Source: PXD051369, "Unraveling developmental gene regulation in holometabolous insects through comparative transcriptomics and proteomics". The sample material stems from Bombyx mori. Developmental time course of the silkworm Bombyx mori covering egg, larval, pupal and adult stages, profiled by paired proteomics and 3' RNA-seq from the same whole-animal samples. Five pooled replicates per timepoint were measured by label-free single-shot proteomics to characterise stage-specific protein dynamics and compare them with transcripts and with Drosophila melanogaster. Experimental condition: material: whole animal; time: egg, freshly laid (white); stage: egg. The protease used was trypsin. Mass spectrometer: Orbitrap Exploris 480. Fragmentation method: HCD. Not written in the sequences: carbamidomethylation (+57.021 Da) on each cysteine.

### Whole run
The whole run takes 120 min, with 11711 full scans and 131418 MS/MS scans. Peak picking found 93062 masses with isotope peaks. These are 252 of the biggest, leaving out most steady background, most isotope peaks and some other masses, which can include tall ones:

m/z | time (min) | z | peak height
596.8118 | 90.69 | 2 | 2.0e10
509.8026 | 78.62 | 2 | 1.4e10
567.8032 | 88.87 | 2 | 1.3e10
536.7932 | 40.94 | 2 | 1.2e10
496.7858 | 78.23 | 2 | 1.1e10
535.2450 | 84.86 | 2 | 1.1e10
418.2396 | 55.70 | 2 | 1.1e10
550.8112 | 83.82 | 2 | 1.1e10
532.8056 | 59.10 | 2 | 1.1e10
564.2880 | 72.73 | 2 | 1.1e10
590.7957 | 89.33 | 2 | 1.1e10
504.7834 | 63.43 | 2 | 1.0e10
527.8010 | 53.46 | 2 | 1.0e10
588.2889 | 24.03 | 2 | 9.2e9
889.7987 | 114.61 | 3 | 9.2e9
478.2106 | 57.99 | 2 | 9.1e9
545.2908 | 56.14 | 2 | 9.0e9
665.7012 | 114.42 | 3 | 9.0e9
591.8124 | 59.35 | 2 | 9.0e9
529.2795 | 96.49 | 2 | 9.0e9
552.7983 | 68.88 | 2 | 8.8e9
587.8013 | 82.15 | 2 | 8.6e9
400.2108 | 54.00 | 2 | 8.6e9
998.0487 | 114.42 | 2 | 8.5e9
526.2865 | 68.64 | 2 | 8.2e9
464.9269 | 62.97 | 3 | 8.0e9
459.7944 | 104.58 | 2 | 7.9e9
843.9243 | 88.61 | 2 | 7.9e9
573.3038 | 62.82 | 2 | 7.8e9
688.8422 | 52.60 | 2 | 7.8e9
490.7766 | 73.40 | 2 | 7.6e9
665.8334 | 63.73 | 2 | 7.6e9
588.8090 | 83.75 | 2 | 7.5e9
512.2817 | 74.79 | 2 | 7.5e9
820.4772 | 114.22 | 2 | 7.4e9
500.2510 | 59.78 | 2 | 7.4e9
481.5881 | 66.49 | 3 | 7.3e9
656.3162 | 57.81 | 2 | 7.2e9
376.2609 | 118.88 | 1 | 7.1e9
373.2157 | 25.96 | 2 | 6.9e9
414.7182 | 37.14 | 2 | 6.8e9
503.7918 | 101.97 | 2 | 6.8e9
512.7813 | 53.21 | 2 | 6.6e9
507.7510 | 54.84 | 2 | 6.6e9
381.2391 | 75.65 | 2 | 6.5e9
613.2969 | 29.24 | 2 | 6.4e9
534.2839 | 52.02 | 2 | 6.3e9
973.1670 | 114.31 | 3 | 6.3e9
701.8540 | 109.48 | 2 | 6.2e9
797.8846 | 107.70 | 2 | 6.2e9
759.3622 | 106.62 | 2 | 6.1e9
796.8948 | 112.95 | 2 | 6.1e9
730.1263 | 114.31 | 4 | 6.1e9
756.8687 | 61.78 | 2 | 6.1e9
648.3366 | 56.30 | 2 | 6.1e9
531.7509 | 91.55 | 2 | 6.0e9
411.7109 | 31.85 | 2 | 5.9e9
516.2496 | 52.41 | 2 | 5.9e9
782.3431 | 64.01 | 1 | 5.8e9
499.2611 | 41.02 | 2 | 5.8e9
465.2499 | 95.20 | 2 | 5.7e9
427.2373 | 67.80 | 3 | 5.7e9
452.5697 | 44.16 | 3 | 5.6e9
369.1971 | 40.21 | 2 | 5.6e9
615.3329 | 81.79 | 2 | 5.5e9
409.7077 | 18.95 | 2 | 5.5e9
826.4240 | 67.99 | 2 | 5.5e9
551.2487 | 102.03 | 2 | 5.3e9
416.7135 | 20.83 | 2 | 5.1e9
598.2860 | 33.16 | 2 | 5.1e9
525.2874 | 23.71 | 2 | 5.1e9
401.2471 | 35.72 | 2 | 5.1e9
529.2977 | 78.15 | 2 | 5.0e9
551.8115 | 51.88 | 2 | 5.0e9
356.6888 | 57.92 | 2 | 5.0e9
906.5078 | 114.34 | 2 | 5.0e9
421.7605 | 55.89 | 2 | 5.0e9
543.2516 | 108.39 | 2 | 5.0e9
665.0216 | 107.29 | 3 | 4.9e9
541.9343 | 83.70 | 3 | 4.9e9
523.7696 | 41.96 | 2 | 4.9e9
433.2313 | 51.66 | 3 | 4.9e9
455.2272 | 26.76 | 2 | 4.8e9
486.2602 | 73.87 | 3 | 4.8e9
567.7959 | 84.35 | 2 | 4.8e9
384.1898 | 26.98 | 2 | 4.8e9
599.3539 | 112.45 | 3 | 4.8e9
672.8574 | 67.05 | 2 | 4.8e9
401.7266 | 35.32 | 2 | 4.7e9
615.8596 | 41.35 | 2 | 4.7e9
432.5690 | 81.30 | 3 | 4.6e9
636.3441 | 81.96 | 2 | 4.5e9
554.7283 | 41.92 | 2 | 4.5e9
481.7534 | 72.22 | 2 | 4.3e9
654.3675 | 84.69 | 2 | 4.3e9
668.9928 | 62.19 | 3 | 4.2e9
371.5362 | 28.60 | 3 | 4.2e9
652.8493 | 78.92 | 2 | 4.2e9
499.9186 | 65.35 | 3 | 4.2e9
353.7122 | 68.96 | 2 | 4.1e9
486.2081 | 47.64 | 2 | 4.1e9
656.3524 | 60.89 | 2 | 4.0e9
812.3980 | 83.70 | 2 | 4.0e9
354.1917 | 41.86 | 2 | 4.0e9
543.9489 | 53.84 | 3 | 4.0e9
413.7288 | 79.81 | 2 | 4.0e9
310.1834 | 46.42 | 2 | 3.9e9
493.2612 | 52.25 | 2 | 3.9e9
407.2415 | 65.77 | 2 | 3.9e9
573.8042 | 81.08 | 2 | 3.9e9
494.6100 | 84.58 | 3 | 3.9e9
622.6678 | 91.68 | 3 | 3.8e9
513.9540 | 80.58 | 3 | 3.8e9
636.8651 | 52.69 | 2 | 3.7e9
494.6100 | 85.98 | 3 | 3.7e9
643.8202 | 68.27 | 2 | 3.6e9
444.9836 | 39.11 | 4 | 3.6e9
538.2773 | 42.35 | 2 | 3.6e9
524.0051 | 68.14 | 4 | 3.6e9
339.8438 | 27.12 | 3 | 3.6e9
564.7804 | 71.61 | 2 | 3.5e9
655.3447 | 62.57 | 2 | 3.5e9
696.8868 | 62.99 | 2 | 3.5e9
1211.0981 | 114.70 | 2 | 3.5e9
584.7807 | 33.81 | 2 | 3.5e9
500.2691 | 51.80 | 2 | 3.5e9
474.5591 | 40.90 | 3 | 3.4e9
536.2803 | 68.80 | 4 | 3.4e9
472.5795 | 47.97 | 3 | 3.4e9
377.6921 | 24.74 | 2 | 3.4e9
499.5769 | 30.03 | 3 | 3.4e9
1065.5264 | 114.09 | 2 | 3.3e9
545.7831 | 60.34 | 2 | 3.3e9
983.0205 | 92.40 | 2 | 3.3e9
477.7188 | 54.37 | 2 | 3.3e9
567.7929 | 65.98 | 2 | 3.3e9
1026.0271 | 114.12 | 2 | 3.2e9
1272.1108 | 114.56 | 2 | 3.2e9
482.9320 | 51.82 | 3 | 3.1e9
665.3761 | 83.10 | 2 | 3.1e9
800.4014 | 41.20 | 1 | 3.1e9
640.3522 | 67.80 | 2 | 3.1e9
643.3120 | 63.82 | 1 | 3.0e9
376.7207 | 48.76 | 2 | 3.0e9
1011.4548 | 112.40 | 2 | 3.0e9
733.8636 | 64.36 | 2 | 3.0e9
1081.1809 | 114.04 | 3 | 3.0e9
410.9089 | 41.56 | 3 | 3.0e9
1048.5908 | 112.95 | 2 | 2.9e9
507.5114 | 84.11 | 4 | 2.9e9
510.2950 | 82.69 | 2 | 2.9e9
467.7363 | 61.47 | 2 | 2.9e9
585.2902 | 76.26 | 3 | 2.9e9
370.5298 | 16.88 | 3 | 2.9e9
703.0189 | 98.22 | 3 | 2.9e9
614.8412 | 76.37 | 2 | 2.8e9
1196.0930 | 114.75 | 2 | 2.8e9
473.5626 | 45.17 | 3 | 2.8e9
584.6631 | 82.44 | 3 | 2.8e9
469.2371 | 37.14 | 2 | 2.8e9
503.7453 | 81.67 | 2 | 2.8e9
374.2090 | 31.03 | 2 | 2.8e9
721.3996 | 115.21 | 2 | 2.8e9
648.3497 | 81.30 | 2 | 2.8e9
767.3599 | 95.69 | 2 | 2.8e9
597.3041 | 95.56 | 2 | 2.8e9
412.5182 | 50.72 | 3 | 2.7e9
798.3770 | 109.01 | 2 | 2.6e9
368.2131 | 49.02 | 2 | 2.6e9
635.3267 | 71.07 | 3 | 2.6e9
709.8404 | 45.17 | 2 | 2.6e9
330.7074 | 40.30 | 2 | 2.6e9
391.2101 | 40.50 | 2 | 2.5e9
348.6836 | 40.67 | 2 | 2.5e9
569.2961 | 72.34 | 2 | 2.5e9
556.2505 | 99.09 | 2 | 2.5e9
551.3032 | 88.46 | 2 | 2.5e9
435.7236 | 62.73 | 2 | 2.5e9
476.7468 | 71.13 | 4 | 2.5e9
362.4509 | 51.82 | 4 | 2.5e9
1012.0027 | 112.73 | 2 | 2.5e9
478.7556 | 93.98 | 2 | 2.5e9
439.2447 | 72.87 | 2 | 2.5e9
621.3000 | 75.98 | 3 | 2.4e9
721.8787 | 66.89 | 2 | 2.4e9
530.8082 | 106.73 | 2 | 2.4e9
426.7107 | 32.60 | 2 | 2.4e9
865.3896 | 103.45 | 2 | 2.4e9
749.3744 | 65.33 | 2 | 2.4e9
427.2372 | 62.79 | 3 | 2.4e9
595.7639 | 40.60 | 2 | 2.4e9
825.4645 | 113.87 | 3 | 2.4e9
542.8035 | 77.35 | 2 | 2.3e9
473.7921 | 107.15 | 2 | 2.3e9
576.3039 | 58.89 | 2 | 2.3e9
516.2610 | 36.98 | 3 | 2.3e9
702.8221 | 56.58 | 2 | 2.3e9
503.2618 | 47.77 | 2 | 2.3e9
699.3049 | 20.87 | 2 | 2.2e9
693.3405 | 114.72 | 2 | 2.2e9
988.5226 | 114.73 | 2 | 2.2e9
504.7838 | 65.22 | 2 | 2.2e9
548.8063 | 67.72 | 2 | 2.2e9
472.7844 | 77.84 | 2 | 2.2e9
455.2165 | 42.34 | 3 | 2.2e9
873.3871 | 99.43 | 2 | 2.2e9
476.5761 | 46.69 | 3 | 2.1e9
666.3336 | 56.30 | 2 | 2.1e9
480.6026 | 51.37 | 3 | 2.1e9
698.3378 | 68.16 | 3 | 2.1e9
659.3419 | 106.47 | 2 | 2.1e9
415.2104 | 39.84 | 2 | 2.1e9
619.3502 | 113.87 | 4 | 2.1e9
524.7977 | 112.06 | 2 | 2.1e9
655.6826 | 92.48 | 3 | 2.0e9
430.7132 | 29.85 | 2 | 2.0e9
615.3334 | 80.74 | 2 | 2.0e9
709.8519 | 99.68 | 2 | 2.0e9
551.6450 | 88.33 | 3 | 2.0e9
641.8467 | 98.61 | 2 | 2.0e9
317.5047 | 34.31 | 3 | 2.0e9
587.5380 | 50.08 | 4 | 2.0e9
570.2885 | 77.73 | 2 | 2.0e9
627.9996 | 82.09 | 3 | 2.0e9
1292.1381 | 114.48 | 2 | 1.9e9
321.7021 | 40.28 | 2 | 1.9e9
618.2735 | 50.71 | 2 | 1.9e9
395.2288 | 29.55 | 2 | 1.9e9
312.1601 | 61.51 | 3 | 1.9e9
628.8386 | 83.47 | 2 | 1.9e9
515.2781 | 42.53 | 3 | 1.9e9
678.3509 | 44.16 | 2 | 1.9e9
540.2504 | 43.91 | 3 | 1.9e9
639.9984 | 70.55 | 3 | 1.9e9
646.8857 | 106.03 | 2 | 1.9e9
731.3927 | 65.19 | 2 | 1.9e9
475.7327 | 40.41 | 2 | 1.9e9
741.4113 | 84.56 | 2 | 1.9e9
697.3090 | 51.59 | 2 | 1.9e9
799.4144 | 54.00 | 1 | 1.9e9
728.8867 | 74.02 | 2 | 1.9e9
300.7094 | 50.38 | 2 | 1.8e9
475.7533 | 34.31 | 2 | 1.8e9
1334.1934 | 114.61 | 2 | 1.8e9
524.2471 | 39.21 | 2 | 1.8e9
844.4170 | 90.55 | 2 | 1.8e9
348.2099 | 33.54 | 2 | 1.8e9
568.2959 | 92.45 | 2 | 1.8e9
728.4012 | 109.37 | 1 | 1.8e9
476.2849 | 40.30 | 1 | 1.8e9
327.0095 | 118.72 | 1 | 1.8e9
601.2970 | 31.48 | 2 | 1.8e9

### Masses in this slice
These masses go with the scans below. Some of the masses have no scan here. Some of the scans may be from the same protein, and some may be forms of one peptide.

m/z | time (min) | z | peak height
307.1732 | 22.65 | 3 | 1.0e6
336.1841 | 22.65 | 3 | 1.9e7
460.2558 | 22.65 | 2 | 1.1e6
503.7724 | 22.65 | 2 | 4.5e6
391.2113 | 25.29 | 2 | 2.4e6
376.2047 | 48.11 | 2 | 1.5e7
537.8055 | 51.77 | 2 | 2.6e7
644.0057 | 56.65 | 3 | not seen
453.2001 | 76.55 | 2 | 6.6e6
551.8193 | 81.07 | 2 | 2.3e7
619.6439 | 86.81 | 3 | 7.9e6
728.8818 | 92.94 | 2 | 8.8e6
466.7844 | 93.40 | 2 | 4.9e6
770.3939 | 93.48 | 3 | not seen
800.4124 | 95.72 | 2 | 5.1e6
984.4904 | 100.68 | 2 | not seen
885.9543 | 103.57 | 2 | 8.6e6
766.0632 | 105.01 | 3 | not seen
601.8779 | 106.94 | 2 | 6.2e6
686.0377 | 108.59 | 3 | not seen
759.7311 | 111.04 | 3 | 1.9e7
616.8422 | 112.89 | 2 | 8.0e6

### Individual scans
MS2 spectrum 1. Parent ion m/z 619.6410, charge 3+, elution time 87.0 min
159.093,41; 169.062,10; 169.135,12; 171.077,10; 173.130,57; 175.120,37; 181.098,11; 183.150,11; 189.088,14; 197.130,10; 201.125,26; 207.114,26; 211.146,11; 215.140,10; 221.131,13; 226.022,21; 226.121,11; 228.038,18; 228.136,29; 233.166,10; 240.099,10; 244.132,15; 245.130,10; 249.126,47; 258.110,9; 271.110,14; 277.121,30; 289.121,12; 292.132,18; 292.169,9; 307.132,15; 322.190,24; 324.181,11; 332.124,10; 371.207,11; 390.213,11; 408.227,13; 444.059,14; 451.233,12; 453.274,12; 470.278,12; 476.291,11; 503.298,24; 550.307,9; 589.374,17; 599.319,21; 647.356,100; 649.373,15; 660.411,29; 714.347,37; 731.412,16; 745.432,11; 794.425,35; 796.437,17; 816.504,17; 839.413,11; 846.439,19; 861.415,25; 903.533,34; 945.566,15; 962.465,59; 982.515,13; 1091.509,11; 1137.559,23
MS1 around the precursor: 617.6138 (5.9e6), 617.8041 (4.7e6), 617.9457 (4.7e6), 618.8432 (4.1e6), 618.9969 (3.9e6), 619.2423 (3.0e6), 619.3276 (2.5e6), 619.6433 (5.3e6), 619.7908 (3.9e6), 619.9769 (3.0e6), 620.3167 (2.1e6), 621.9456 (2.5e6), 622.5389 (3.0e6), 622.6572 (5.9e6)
Ions assigned: 175.120 [y1 +R], 390.213 [y3 +TN], 503.298 [y4 +L], 731.412 [y6 +LD], 846.439 [y7 +D], 1137.559 [y9 +YQ], 207.114 [a2]
Proposed sequence: FSEDKIYQDLDLTNR (90%)
Protein: Beta-1,3-glucan recognition protein 3 (bGRP3, B5BSX8)

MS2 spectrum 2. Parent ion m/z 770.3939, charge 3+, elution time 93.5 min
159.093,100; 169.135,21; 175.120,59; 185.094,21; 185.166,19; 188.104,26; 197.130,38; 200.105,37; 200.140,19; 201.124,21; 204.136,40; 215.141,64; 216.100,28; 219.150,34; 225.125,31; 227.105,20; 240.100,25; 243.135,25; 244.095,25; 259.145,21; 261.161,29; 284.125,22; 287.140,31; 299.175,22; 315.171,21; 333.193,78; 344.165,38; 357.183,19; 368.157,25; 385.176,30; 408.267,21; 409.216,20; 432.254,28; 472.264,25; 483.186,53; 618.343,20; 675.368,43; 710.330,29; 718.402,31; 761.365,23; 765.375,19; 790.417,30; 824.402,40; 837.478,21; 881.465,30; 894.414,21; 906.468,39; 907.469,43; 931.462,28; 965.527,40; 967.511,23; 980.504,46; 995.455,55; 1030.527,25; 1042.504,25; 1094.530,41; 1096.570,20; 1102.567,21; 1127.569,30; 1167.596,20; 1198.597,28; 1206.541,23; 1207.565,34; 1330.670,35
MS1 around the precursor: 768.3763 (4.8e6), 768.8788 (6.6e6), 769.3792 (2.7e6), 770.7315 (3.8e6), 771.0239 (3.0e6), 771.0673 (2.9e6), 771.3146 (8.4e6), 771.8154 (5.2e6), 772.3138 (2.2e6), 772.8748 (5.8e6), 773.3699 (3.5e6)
Ions assigned: 204.136 [y2 +GK], 432.254 [y4 +VE], 765.375 [y6 +M[Oxidation]W], 894.414 [y7 +E], 995.455 [y8 +T], 1094.530 [y9 +V], 718.402 [b6], 1102.567 [b10], 315.171 [y3-H2O], 931.462 [y8-CH4SO], 1030.527 [y9-CH4SO], 980.504 [b17-NH3++], 219.150 [a2], 284.125 [int PGE], 344.165 [int PVM[Oxidation]], 385.176 [int PGET], 472.264 [int KPVM[Oxidation]], 159.093 [Imm-W]
Proposed sequence: FVKPVM[Oxidation]PGETLVTEM[Oxidation]WVEGK (30%); FVKPVM[Oxidation]PGETLVTEMW[Oxidation]VEGK (5%)
The fragments leave the site open.
Protein: Peroxisomal multifunctional enzyme type 2 (101745499, A0A8R2AN00), if the peptide is right

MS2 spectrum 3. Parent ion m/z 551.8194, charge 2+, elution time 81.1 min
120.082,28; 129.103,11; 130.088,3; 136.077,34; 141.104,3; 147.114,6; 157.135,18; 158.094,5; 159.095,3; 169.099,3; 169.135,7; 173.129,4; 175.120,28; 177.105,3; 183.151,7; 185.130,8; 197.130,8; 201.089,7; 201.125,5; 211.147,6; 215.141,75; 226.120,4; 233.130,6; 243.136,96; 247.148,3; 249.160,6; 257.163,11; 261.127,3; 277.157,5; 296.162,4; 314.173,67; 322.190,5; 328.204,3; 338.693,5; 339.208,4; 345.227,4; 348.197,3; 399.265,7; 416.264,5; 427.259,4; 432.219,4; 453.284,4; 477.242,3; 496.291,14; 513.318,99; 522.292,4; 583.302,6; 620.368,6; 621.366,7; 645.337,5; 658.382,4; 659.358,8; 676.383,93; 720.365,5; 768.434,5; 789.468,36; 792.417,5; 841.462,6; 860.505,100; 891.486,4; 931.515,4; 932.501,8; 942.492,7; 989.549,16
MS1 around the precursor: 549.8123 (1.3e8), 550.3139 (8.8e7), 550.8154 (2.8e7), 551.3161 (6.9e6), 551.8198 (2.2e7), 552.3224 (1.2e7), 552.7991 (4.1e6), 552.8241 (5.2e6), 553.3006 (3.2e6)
Ions assigned: 175.120 [y1 +R], 345.227 [y3 +GL], 416.264 [y4 +A], 513.318 [y5 +P], 257.163 [y5++], 676.383 [y6 +Y], 338.693 [y6++], 789.468 [y7 +I], 860.505 [y8 +A], 989.549 [y9 +E], 243.136 [b2 +LE], 314.173 [b3 +A], 427.259 [b4 +I], 158.094 [y1-NH3], 328.204 [y3-NH3], 496.291 [y5-NH3], 659.358 [y6-NH3], 296.162 [b3-H2O], 215.141 [a2], 399.265 [a4], 141.104 [int PA-CO], 157.135 [int AI-CO], 169.099 [int PA], 185.130 [int AI], 201.089 [int EA], 226.120 [int PAG], 233.130 [int YP-CO], 249.160 [int IY-CO], 261.127 [int YP], 277.157 [int IY], 339.208 [int PAGL], 348.197 [int AIY], 477.242 [int EAIY], 136.077 [Imm-Y]
Proposed sequence: LEAIYPAGLR (99%)
Protein: Beta-1,3-glucan recognition protein 3 (bGRP3, B5BSX8)

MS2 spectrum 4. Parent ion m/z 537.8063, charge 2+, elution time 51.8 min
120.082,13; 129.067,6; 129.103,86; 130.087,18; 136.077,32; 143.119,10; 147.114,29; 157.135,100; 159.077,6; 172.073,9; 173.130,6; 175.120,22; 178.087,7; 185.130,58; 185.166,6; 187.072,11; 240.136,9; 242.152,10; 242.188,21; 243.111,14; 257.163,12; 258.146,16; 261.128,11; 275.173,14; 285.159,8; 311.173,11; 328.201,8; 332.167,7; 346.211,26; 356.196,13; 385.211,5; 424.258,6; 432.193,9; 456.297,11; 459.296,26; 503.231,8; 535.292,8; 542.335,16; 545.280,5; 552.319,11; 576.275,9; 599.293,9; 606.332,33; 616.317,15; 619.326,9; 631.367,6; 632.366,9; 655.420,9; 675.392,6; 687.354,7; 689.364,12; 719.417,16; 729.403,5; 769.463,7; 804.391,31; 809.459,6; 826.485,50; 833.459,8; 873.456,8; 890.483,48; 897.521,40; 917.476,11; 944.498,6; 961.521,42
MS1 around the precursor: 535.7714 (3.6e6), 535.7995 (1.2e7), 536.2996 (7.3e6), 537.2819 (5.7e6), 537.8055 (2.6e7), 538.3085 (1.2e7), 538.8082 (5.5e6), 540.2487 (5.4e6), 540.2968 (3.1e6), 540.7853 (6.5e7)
Ions assigned: 147.114 [y1 +K], 275.173 [y2 +Q], 346.211 [y3 +A], 459.296 [y4 +L], 606.332 [y5 +M[Oxidation]], 719.417 [y6 +I], 833.459 [y7 +N], 890.483 [y8 +G], 961.521 [y9 +A], 185.130 [b2 +IA], 242.152 [b3 +G], 356.196 [b4 +N], 616.317 [b6 +IM[Oxidation]], 729.403 [b7 +L], 129.103 [y1-H2O], 130.087 [y1-NH3], 257.163 [y2-H2O], 258.146 [y2-NH3], 328.201 [y3-H2O], 542.335 [y5-CH4SO], 655.420 [y6-CH4SO], 769.463 [y7-CH4SO], 826.485 [y8-CH4SO], 873.456 [y8-NH3], 897.521 [y9-CH4SO], 944.498 [y9-NH3], 552.319 [b6-CH4SO], 599.293 [b6-NH3], 157.135 [a2], 129.067 [int AG], 172.073 [int GN], 243.111 [int AGN], 261.128 [int IM[Oxidation]], 285.159 [int GNI], 332.167 [int M[Oxidation]LA], 432.193 [int GNIM[Oxidation]]
Proposed sequence: IAGNIM[Oxidation]LAQK (99%)
Protein: Peroxisomal multifunctional enzyme type 2 (101745499, A0A8R2AN00)

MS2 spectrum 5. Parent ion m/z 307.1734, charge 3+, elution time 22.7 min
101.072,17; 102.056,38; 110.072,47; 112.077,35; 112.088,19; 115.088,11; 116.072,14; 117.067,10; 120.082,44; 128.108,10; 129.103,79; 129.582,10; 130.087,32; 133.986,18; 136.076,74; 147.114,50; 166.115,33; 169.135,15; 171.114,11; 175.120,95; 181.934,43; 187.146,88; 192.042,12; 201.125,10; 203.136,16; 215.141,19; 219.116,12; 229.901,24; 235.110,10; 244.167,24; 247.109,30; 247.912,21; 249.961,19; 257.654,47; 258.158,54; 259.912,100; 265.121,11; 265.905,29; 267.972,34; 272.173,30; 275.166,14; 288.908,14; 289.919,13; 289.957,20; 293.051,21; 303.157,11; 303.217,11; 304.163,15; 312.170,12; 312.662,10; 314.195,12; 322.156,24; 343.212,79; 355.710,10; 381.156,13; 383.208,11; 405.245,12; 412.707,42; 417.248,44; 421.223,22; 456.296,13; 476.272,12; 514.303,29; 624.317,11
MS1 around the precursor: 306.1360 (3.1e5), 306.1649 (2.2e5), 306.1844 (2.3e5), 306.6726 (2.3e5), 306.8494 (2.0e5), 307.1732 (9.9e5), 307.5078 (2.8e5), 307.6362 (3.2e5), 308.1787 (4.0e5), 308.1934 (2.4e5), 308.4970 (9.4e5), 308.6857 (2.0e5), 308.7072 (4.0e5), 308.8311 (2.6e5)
Ions assigned: 147.114 [y1 +K], 244.167 [y2 +P], 624.317 [y6], 312.662 [y6++], 303.157 [b6++], 129.103 [y1-H2O], 130.087 [y1-NH3], 169.135 [a2], 110.072 [Imm-H]
Proposed sequence: PVVHDGAPK (55%)
Protein: Peroxisomal multifunctional enzyme type 2 (101745499, A0A8R2AN00), if the peptide is right

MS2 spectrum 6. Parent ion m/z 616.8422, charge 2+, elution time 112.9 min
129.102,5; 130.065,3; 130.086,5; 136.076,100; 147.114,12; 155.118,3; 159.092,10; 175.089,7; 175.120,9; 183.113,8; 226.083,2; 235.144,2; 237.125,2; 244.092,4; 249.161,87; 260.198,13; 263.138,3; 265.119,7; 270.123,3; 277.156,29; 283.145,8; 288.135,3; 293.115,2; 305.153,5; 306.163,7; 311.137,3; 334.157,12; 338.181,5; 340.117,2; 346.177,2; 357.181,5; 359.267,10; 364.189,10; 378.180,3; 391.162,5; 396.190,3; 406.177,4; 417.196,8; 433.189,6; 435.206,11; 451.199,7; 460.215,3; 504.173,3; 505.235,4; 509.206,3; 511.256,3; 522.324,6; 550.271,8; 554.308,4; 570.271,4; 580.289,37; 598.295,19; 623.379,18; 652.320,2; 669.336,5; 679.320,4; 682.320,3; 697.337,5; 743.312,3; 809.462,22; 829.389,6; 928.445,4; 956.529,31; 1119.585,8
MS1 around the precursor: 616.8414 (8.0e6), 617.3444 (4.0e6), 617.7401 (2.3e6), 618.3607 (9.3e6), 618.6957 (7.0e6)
Ions assigned: 147.114 [y1 +K], 260.198 [y2 +I], 359.267 [y3 +V], 623.379 [y5 +TY], 809.462 [y6 +W], 956.529 [y7 +F], 1119.585 [y8 +Y], 277.156 [b2 +IY], 129.102 [y1-H2O], 130.086 [y1-NH3], 249.161 [a2], 235.144 [int YV-CO], 237.125 [int TY-CO], 263.138 [int YV], 265.119 [int TY], 270.123 [int WT-H2O], 288.135 [int WT], 306.163 [int FW-CO], 334.157 [int FW], 346.177 [int TYV-H2O], 364.189 [int TYV], 417.196 [int FWT-H2O], 433.189 [int WTY-H2O], 435.206 [int FWT], 451.199 [int WTY], 550.271 [int WTYV], 136.076 [Imm-Y], 159.092 [Imm-W]
Proposed sequence: IYFWTYVIK (99%)
Protein: Beta-1,3-glucan recognition protein 3 (bGRP3, B5BSX8)

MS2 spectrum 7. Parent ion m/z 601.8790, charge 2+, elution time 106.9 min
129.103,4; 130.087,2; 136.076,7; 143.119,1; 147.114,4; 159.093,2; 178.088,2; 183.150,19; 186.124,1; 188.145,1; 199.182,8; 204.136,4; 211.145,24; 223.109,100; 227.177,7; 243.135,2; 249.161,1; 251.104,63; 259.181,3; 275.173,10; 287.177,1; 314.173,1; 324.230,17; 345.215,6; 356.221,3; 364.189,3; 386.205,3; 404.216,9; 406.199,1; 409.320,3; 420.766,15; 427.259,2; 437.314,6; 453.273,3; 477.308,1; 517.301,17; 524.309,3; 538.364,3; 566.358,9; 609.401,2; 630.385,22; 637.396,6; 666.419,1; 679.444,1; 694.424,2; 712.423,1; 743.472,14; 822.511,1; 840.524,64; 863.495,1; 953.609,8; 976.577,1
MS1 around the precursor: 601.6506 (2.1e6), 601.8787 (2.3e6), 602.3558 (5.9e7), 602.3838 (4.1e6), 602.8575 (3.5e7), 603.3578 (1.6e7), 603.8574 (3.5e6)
Ions assigned: 147.114 [y1 +K], 345.215 [y3 +PT], 863.495 [y7], 976.577 [y8 +I], 227.177 [b2 +II], 129.103 [y1-H2O], 130.087 [y1-NH3], 840.524 [b7-H2O], 199.182 [a2], 356.221 [int ILE], 406.199 [int LEY], 136.076 [Imm-Y]
Proposed sequence: IIILEYIPTK (90%)
Protein: Splicing factor 3B subunit 3 (A0A8R2ARV7)

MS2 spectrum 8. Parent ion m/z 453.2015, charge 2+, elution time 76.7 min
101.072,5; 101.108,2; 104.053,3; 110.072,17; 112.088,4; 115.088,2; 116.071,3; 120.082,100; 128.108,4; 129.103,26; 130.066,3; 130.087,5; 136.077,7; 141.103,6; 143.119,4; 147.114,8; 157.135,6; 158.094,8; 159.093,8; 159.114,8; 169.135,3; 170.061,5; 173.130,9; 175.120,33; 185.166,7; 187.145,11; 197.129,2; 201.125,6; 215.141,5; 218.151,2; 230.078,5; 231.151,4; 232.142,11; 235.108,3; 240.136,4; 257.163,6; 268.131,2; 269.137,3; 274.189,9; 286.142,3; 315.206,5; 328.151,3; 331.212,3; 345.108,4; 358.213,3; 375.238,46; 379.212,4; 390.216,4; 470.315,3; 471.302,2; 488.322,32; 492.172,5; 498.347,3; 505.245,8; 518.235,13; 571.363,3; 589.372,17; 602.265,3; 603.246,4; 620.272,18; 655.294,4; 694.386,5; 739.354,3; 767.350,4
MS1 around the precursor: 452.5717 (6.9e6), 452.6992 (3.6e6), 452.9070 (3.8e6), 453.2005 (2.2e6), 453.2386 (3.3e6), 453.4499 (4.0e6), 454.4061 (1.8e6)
Ions assigned: none made
Proposed sequence: no confident match

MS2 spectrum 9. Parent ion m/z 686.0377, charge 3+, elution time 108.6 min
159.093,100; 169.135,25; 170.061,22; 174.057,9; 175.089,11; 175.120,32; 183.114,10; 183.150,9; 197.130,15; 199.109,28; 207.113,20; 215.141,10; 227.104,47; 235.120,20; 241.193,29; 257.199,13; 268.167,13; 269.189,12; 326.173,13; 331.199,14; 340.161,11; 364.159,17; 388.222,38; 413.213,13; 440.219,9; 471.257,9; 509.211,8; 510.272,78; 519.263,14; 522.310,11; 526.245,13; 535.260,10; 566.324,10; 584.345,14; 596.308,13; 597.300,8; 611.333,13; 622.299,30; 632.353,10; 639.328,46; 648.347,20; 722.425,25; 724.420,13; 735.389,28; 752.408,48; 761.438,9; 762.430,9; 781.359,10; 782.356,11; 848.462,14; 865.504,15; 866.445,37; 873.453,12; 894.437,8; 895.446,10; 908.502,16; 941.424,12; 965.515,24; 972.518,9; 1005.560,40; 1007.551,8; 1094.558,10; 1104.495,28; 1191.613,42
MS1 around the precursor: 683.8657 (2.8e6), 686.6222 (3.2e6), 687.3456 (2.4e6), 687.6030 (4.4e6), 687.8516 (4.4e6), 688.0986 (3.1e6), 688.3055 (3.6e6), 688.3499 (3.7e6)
Ions assigned: 413.213 [y3 +HEK], 207.113 [y3++], 510.272 [y4 +P], 866.445 [y7 +NLE], 965.515 [y8 +V], 1094.558 [y9 +E], 1191.613 [y10 +P], 596.308 [y10++], 648.347 [y17+++], 639.328 [b6], 865.504 [b8 +LI], 622.299 [b6-NH3], 735.389 [b7-NH3], 183.150 [a2], 611.333 [a6], 199.109 [int PE-CO], 227.104 [int PE], 235.120 [int PH], 326.173 [int PEV], 440.219 [int PEVN], 526.245 [int PAGNW], 159.093 [Imm-W]
Proposed sequence: LPAGNWLIPEVNLEPHEK (90%)
Protein: Beta-1,3-glucan recognition protein 3 (bGRP3, B5BSX8)

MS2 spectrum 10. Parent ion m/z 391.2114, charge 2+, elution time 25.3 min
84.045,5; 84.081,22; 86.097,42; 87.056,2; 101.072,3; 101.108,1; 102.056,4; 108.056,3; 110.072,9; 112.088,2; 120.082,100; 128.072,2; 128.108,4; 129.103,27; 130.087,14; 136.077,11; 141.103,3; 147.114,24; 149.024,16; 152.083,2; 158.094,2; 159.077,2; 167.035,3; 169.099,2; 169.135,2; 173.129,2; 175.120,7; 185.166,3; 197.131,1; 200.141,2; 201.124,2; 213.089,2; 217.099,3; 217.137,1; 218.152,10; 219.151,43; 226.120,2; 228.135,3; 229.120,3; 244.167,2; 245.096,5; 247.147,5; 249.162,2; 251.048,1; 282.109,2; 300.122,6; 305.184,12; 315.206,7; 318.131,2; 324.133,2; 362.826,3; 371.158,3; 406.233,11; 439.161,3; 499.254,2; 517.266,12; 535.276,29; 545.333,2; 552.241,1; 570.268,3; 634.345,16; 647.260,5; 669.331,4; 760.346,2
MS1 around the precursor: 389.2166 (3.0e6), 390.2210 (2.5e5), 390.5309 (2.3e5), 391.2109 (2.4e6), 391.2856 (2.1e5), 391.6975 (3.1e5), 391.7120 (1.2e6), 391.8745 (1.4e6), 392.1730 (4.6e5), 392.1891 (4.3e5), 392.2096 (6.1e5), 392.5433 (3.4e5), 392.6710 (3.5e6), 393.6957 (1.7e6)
Ions assigned: 147.114 [y1 +K], 218.152 [y2 +A], 305.184 [y3 +S], 406.233 [y4 +T], 535.276 [y5 +E], 634.345 [y6 +V], 247.147 [b2 +FV], 129.103 [y1-H2O], 130.087 [y1-NH3], 200.141 [y2-H2O], 201.124 [y2-NH3], 517.266 [y5-H2O], 219.151 [a2], 159.077 [int SA], 229.120 [int VE], 300.122 [int ETS-H2O], 318.131 [int ETS], 84.045 [Imm-E-H2O], 84.081 [Imm-K-NH3], 101.108 [Imm-K], 102.056 [Imm-E], 120.082 [Imm-F]
Proposed sequence: FVETSAK (99%)
Protein: Ras-like protein 1 (Bras1, Q5KT36)

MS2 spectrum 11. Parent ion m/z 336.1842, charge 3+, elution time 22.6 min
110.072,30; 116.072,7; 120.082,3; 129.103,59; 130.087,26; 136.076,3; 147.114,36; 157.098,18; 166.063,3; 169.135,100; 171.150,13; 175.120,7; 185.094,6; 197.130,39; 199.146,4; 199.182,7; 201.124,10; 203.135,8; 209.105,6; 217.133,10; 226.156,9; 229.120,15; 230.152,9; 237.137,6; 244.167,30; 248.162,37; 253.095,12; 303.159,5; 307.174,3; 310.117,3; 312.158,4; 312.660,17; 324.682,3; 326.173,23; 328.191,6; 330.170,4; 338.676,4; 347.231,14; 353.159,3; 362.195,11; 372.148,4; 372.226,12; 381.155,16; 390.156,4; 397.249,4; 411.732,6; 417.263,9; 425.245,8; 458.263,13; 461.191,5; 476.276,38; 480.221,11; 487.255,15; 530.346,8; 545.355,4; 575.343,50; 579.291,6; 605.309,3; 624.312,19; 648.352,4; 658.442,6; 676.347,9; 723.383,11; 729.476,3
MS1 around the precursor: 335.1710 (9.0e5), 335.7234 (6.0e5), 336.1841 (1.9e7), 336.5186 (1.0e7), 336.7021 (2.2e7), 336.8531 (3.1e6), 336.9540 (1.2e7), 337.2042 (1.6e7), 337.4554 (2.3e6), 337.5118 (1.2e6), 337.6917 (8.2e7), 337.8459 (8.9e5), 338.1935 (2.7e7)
Ions assigned: 147.114 [y1 +K], 244.167 [y2 +P], 372.226 [y4 +GA], 487.255 [y5 +D], 624.312 [y6 +H], 312.660 [y6++], 723.383 [y7 +V], 362.195 [y7++], 411.732 [y8++ +V], 307.174 [y9+++ +P], 185.094 [b2 +SP], 129.103 [y1-H2O], 130.087 [y1-NH3], 226.156 [y2-H2O], 157.098 [a2], 310.117 [int HDG], 381.155 [int HDGA], 605.309 [int PVVHDG], 110.072 [Imm-H]
Proposed sequence: SPVVHDGAPK (99%)
Protein: Peroxisomal multifunctional enzyme type 2 (101745499, A0A8R2AN00)

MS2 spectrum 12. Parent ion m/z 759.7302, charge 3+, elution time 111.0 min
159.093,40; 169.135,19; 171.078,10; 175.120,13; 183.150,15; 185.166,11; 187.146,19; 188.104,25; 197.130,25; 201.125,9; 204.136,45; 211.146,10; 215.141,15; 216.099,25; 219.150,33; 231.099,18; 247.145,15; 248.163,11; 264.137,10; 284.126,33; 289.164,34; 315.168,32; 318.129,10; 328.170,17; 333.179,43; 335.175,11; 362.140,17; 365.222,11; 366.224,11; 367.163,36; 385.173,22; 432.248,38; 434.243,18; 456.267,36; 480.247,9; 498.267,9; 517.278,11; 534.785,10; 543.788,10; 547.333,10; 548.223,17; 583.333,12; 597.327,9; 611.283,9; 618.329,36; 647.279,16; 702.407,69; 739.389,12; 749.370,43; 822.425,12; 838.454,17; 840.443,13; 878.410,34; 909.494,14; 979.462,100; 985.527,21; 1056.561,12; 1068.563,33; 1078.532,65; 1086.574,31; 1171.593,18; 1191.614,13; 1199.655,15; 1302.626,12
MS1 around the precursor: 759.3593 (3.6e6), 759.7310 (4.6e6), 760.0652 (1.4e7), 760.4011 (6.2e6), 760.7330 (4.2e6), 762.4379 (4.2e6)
Ions assigned: 204.136 [y2 +GK], 333.179 [y3 +E], 432.248 [y4 +V], 618.329 [y5 +W], 749.370 [y6 +M], 878.410 [y7 +E], 979.462 [y8 +T], 1078.532 [y9 +V], 1191.614 [y10 +L], 247.145 [b2 +FV], 702.407 [b6], 985.527 [b9 +PGE], 1086.574 [b10 +T], 543.788 [b10++], 1199.655 [b11 +L], 315.168 [y3-H2O], 1056.561 [y19-H2O++], 1068.563 [b10-H2O], 534.785 [b10-H2O++], 219.150 [a2], 169.135 [int PV-CO], 187.146 [int TL-CO], 197.130 [int PV], 201.125 [int VT], 215.141 [int TL], 231.099 [int ET], 284.126 [int PGE], 318.129 [int MW], 328.170 [int PVM], 362.140 [int TEM], 385.173 [int PGET], 456.267 [int KPVM], 548.223 [int TEMW], 597.327 [int PGETLV], 159.093 [Imm-W]
Proposed sequence: FVKPVMPGETLVTEMWVEGK (99%)
Protein: Peroxisomal multifunctional enzyme type 2 (101745499, A0A8R2AN00)
Likely interfering peptide: NTMDFAYQLWTK/2 at m/z 759.36, with 216.099 [b2], 248.163 [y2], 434.243 [y3], 838.454 [y6], 909.494 [y7], 1171.593 [y9], 1302.626 [y10]

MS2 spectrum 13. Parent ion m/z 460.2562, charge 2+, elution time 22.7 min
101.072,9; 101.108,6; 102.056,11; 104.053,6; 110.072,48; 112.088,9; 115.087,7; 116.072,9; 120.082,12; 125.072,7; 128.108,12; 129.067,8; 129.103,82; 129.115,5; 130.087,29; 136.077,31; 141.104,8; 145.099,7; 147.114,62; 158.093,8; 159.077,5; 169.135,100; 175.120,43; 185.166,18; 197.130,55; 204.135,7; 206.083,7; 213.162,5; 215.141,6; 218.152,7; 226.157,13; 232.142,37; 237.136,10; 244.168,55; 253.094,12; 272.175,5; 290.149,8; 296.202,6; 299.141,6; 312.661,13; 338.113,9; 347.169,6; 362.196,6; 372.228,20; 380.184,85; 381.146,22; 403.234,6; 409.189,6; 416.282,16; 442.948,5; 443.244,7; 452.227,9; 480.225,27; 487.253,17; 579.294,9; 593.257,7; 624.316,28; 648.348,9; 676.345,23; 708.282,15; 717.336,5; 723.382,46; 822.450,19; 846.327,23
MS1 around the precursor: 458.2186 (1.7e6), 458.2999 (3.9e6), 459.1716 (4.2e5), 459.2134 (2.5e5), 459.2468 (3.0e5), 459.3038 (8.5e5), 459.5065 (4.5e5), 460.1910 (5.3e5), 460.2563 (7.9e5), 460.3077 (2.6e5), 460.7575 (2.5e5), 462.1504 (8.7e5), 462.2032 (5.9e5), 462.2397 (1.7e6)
Relative to scan 11, this peptide measures about 87.03 Da lighter. The two peak together, so the shorter may have broken off the longer in the ion source. The peaks in common include scan 11's y1, y2, y4, y5, y6, y6++, y7 and y7++.
Ions assigned: 147.114 [y1 +K], 244.168 [y2 +P], 372.228 [y4 +GA], 487.253 [y5 +D], 624.316 [y6 +H], 312.661 [y6++], 723.382 [y7 +V], 362.196 [y7++], 822.450 [y8 +V], 197.130 [b2 +PV], 296.202 [b3 +V], 676.345 [b7], 129.103 [y1-H2O], 130.087 [y1-NH3], 226.157 [y2-H2O], 169.135 [a2], 648.348 [a7], 101.072 [int GA-CO], 129.067 [int GA], 237.136 [int VH], 253.094 [int HD], 409.189 [int VHDG], 101.108 [Imm-K], 110.072 [Imm-H]
Proposed sequence: PVVHDGAPK (99%)
Protein: Peroxisomal multifunctional enzyme type 2 (101745499, A0A8R2AN00)

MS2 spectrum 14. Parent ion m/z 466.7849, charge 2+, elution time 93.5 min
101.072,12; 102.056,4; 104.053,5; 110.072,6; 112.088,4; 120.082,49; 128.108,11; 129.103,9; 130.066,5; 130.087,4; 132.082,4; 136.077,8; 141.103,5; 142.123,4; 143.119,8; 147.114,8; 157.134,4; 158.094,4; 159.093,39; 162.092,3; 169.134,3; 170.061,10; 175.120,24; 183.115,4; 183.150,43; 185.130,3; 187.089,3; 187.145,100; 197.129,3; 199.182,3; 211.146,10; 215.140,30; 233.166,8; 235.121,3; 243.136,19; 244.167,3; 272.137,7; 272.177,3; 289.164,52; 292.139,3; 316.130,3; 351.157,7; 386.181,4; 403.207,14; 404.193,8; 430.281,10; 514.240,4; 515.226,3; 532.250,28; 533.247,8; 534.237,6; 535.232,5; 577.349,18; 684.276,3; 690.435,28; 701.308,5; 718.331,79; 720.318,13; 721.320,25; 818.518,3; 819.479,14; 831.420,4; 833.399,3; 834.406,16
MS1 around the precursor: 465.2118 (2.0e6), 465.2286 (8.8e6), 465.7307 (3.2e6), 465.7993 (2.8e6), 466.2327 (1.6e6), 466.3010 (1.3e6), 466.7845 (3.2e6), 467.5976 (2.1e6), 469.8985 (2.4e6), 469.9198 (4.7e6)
Ions assigned: 175.120 [y1 +R], 430.281 [y4 +GVV], 577.349 [y5 +F], 690.435 [y6 +I], 819.479 [y7 +E], 243.136 [b2 +IE], 158.094 [y1-NH3], 215.140 [a2], 102.056 [Imm-E], 112.088 [Imm-R-NH3], 120.082 [Imm-F]
Proposed sequence: IEIFGVVR (99%)
Protein: Splicing factor 3B subunit 3 (A0A8R2ARV7)

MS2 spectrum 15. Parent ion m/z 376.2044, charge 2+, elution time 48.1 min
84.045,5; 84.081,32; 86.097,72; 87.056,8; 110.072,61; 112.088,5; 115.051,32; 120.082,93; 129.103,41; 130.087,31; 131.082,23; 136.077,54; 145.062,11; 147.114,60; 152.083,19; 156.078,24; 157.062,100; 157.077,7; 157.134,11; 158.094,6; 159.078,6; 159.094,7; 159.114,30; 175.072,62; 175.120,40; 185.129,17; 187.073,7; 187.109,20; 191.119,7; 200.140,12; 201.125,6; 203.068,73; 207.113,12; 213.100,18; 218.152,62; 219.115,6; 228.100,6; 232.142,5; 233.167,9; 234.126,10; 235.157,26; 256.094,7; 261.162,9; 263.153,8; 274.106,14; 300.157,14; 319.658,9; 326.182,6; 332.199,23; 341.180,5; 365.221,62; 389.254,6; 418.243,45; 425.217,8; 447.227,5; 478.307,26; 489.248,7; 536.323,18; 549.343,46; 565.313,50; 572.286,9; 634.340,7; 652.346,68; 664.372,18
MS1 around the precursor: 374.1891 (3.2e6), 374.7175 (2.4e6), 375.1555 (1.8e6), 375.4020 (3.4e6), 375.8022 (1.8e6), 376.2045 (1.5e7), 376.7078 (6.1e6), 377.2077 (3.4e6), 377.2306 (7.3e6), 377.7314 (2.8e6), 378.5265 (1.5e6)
Ions assigned: 147.114 [y1 +K], 218.152 [y2 +A], 365.221 [y3 +F], 478.307 [y4 +L], 549.343 [y5 +A], 664.372 [y6 +D], 203.068 [b2 +SD], 274.106 [b3 +A], 129.103 [y1-H2O], 130.087 [y1-NH3], 200.140 [y2-H2O], 201.125 [y2-NH3], 256.094 [b3-H2O], 175.072 [a2], 300.157 [int DAL], 332.199 [int ALF], 447.227 [int DALF], 84.081 [Imm-K-NH3], 86.097 [Imm-L/I], 120.082 [Imm-F]
Proposed sequence: SDALFAK (99%)
Protein: Peroxisomal multifunctional enzyme type 2 (101745499, A0A8R2AN00)

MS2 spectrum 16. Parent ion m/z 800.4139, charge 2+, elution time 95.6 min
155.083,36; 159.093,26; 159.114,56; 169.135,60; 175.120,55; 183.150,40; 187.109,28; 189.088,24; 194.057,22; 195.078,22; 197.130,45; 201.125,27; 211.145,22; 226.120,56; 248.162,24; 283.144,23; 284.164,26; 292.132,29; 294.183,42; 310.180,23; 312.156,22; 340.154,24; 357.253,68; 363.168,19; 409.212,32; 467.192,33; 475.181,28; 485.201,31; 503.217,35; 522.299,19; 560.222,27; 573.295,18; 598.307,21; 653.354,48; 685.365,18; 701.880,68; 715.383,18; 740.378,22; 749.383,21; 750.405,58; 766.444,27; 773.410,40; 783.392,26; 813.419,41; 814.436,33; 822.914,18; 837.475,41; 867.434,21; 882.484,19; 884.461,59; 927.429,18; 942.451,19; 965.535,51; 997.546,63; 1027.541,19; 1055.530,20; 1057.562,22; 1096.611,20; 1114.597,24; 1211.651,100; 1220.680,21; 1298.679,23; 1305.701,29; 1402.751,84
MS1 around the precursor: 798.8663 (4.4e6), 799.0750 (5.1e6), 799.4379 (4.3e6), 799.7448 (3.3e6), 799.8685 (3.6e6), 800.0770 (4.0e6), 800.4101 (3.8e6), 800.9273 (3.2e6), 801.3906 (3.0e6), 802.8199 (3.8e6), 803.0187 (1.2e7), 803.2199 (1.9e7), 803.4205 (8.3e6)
Ions assigned: 294.183 [y2 +FK], 409.212 [y3 +D], 522.299 [y4 +I], 685.365 [y5 +Y], 813.419 [y7 +GA], 884.461 [y8 +A], 997.546 [y9 +I], 1096.611 [y10 +V], 503.217 [b5], 715.383 [b7 +VI], 867.434 [y8-NH3], 485.201 [b5-H2O]
Proposed sequence: ETGNTVIAGAYIDFK via the M+1 peak (99%)
Protein: Peroxisomal multifunctional enzyme type 2 (101745499, A0A8R2AN00)

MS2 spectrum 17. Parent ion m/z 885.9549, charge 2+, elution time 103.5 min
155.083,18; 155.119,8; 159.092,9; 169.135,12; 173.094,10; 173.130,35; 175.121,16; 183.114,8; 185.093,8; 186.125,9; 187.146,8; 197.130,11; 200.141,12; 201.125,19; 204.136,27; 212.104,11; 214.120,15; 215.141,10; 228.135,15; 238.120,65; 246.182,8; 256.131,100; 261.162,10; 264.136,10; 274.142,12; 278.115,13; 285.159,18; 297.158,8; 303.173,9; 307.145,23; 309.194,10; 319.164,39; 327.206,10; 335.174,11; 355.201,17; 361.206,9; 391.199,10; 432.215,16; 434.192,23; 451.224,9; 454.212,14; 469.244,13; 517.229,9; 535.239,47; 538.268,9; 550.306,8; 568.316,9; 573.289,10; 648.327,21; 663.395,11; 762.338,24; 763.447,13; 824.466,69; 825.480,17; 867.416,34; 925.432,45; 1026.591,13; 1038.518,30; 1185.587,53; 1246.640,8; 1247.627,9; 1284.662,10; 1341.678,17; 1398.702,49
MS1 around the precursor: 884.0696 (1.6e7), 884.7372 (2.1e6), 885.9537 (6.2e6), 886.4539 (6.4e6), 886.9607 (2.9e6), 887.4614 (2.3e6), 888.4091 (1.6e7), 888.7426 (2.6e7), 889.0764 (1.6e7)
Ions assigned: 204.136 [y2 +GK], 319.164 [y3 +N[Deamidated]], 434.192 [y4 +D], 535.239 [y5 +T], 648.327 [y6 +I], 925.432 [y8 +YN], 1038.518 [y9 +L], 1185.587 [y10 +F], 1284.662 [y11 +V], 1341.678 [y12 +G], 1398.702 [y13 +G], 173.094 [b2 +AT], 274.142 [b3 +T], 186.125 [y2-H2O], 517.229 [y5-H2O], 454.212 [y8-H2O++], 155.083 [b2-H2O], 256.131 [b3-H2O], 355.201 [b4-H2O], 469.244 [b6-H2O], 568.316 [b7-H2O], 173.130 [int TV-CO], 183.114 [int TV-H2O], 187.146 [int IT-CO], 197.130 [int IT-H2O], 200.141 [int NI-CO], 201.125 [int TV], 214.120 [int VGG], 215.141 [int IT], 228.135 [int NI], 261.162 [int FL], 278.115 [int YN], 391.199 [int LYN], 538.268 [int FLYN]
Proposed sequence: ATTVGGVFLYNITDN[Deamidated]GK (99%)
Protein: Peroxisomal multifunctional enzyme type 2 (101745499, A0A8R2AN00)

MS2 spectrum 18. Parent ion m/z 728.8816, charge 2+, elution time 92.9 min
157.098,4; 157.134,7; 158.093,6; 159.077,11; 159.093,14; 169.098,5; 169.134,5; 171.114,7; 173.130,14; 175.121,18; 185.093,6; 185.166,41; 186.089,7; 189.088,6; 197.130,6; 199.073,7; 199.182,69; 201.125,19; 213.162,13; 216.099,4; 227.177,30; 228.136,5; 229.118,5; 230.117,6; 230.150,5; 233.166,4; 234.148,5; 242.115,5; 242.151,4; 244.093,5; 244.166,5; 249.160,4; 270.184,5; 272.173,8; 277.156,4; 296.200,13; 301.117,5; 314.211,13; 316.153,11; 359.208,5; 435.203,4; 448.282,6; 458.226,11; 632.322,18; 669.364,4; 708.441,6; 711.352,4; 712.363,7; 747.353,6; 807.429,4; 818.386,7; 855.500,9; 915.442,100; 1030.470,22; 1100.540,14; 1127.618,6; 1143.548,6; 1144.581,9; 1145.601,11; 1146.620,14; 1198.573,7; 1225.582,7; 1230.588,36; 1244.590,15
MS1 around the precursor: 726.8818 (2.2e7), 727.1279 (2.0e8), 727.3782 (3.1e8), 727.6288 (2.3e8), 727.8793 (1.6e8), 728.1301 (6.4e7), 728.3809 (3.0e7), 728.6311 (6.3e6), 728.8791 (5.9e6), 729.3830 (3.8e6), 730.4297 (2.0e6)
Ions assigned: 175.121 [y1 +R], 272.173 [y2 +P], 359.208 [y3 +S], 632.322 [y5 +CL], 747.353 [y6 +D], 818.386 [y7 +A], 915.442 [y8 +P], 458.226 [y8++], 1030.470 [y9 +D], 1143.548 [y10 +L], 1230.588 [y11 +S], 227.177 [b2 +II], 314.211 [b3 +S], 158.093 [y1-NH3], 296.200 [b3-H2O], 807.429 [b8-H2O], 199.182 [a2], 157.098 [int SP-CO], 169.098 [int PA], 173.130 [int IS-CO], 185.093 [int SP], 201.125 [int IS], 229.118 [int LD], 316.153 [int SLD]
Proposed sequence: IISLDPADCLSPR (99%)
Protein: Splicing factor 3B subunit 3 (A0A8R2ARV7)

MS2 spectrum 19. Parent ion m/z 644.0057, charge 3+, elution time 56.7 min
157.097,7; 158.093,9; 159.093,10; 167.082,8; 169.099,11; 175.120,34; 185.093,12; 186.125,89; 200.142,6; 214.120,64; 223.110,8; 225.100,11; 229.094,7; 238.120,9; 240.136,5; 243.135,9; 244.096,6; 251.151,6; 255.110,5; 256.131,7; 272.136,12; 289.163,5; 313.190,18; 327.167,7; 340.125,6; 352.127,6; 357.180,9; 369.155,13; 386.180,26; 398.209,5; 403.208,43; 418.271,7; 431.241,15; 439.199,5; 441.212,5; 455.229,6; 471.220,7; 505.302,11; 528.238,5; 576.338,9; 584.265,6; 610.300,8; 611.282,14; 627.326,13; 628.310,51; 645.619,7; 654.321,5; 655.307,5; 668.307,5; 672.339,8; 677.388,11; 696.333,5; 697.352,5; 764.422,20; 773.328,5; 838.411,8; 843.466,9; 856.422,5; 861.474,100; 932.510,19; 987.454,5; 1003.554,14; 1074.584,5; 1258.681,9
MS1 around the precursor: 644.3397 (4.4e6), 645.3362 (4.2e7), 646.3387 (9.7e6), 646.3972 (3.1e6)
Ions assigned: 418.271 [y4], 505.302 [y5 +S], 576.338 [y6 +A], 677.388 [y7 +T], 764.422 [y8 +S], 861.474 [y9 +P], 431.241 [y9++], 932.510 [y10 +A], 1003.554 [y11 +A], 1074.584 [y12 +A], 1258.681 [y14 +PS], 214.120 [b2 +NV], 313.190 [b3 +V], 672.339 [b8], 856.422 [b10 +PS], 843.466 [y9-H2O], 654.321 [b8-H2O], 655.307 [b8-NH3], 838.411 [b10-H2O], 186.125 [a2], 157.097 [int SP-CO], 167.082 [int SP-H2O], 169.099 [int AP], 185.093 [int SP], 238.120 [int PSA-H2O], 240.136 [int AAP], 256.131 [int PSA], 327.167 [int PSAA], 357.180 [int APST], 398.209 [int PSAAA]
Proposed sequence: NVVSAGGSPSAAAPSTASGTLK (99%)
Protein: Peroxisomal multifunctional enzyme type 2 (101745499, A0A8R2AN00)

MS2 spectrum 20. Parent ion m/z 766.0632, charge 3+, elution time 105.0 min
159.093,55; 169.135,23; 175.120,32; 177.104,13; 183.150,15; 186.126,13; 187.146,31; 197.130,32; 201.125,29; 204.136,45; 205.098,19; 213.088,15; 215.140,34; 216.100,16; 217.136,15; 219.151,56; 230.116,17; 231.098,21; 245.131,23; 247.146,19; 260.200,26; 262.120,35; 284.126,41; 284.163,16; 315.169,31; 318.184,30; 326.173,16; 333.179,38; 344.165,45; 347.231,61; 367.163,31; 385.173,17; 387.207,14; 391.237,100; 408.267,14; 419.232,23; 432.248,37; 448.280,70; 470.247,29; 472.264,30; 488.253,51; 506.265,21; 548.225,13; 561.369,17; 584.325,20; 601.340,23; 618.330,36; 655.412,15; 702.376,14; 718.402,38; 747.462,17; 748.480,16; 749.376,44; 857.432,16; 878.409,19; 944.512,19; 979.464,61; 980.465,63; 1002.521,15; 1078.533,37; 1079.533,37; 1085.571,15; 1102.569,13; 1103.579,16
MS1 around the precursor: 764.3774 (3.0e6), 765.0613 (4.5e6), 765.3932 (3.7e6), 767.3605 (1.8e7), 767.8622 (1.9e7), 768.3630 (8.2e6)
Ions assigned: 204.136 [y2 +GK], 333.179 [y3 +E], 432.248 [y4 +V], 618.330 [y5 +W], 749.376 [y6 +M], 878.409 [y7 +E], 979.464 [y8 +T], 1078.533 [y9 +V], 247.146 [b2 +FV], 718.402 [b6], 1102.569 [b10], 186.126 [y2-H2O], 315.169 [y3-H2O], 219.151 [a2], 284.126 [int PGE], 344.165 [int PVM[Oxidation]], 385.173 [int PGET], 472.264 [int KPVM[Oxidation]], 548.225 [int TEMW], 159.093 [Imm-W], 980.465 [y8 isotope], 1079.533 [y9 isotope], 1103.579 [b10 isotope]
Proposed sequence: FVKPVM[Oxidation]PGETLVTEMWVEGK via the M+3 peak (90%); FVKP[Oxidation]VMPGETLVTEMWVEGK via the M+3 peak (5%)
The fragments leave the site open.
Protein: Peroxisomal multifunctional enzyme type 2 (101745499, A0A8R2AN00)

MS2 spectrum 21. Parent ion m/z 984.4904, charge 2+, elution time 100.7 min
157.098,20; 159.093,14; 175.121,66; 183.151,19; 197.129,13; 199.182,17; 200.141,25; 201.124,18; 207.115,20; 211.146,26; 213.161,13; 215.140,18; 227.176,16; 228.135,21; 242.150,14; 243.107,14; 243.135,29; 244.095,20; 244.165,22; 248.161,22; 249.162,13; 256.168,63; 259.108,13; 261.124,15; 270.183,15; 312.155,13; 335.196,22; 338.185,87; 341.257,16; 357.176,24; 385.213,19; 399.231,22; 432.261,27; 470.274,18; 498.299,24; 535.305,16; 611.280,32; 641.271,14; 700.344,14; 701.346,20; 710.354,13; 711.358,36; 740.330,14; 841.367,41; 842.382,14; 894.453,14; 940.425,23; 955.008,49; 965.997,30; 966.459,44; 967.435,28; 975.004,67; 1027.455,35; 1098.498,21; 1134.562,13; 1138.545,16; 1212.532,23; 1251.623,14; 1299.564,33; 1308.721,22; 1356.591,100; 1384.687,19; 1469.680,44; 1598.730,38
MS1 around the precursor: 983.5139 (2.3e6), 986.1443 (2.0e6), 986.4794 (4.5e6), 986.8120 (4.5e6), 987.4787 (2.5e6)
Ions assigned: none made
Proposed sequence: none found
A peptide near this m/z would explain some peaks: VGVIELGSNAWTEGTDYR/2 at m/z 983.99, with 157.098 [b2], 175.121 [y1], 256.168 [b3], 611.280 [y5], 841.367 [y7], 1027.455 [y8], 1212.532 [y10], 1299.564 [y11]

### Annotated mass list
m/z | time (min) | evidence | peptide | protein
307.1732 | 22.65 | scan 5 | PVVHDGAPK (uncertain) | Peroxisomal multifunctional enzyme type 2 (A0A8R2AN00), if the peptide is right
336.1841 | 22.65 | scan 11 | SPVVHDGAPK | Peroxisomal multifunctional enzyme type 2 (A0A8R2AN00)
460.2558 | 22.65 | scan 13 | PVVHDGAPK | Peroxisomal multifunctional enzyme type 2 (A0A8R2AN00)
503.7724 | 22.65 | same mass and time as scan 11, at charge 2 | SPVVHDGAPK | Peroxisomal multifunctional enzyme type 2 (A0A8R2AN00)
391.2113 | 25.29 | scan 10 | FVETSAK | Bras1
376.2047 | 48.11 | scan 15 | SDALFAK | Peroxisomal multifunctional enzyme type 2 (A0A8R2AN00)
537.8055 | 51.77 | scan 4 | IAGNIM[Oxidation]LAQK | Peroxisomal multifunctional enzyme type 2 (A0A8R2AN00)
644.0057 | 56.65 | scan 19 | NVVSAGGSPSAAAPSTASGTLK | Peroxisomal multifunctional enzyme type 2 (A0A8R2AN00)
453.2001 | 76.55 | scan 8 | not assigned | -
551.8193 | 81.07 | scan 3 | LEAIYPAGLR | bGRP3
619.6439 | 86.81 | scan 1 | FSEDKIYQDLDLTNR | bGRP3
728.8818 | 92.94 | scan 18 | IISLDPADCLSPR | Splicing factor 3B subunit 3 (A0A8R2ARV7)
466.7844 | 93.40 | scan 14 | IEIFGVVR | Splicing factor 3B subunit 3 (A0A8R2ARV7)
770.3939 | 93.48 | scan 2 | FVKPVM[Oxidation]PGETLVTEM[Oxidation]WVEGK (only a guess) | Peroxisomal multifunctional enzyme type 2 (A0A8R2AN00), if the peptide is right
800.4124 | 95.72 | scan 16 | ETGNTVIAGAYIDFK via the M+1 peak | Peroxisomal multifunctional enzyme type 2 (A0A8R2AN00)
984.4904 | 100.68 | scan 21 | not assigned | -
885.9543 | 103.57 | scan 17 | ATTVGGVFLYNITDN[Deamidated]GK | Peroxisomal multifunctional enzyme type 2 (A0A8R2AN00)
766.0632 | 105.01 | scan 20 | FVKPVM[Oxidation]PGETLVTEMWVEGK via the M+3 peak (site uncertain) | Peroxisomal multifunctional enzyme type 2 (A0A8R2AN00)
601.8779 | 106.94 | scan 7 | IIILEYIPTK | Splicing factor 3B subunit 3 (A0A8R2ARV7)
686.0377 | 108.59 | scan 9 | LPAGNWLIPEVNLEPHEK | bGRP3
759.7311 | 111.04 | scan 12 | FVKPVMPGETLVTEMWVEGK | Peroxisomal multifunctional enzyme type 2 (A0A8R2AN00)
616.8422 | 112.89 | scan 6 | IYFWTYVIK | bGRP3

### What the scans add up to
- Scans 1, 3, 6 and 9: 4 peptides of Beta-1,3-glucan recognition protein 3 (bGRP3, B5BSX8). These scans cover residues 31-40, 96-104, 237-251 and 298-315 of its 489 residues.
- Scans 4, 11, 12, 13, 15, 16, 17, 19 and 20: 8 peptides of Peroxisomal multifunctional enzyme type 2 (101745499, A0A8R2AN00). These scans cover residues 546-565, 575-618, 630-646, 657-666 and 702-711 of its 722 residues. Scans 2 and 5 may belong here too.
- Scans 7, 14 and 18: 3 peptides of Splicing factor 3B subunit 3 (A0A8R2ARV7). These scans cover residues 56-63, 87-96 and 616-628 of its 1218 residues.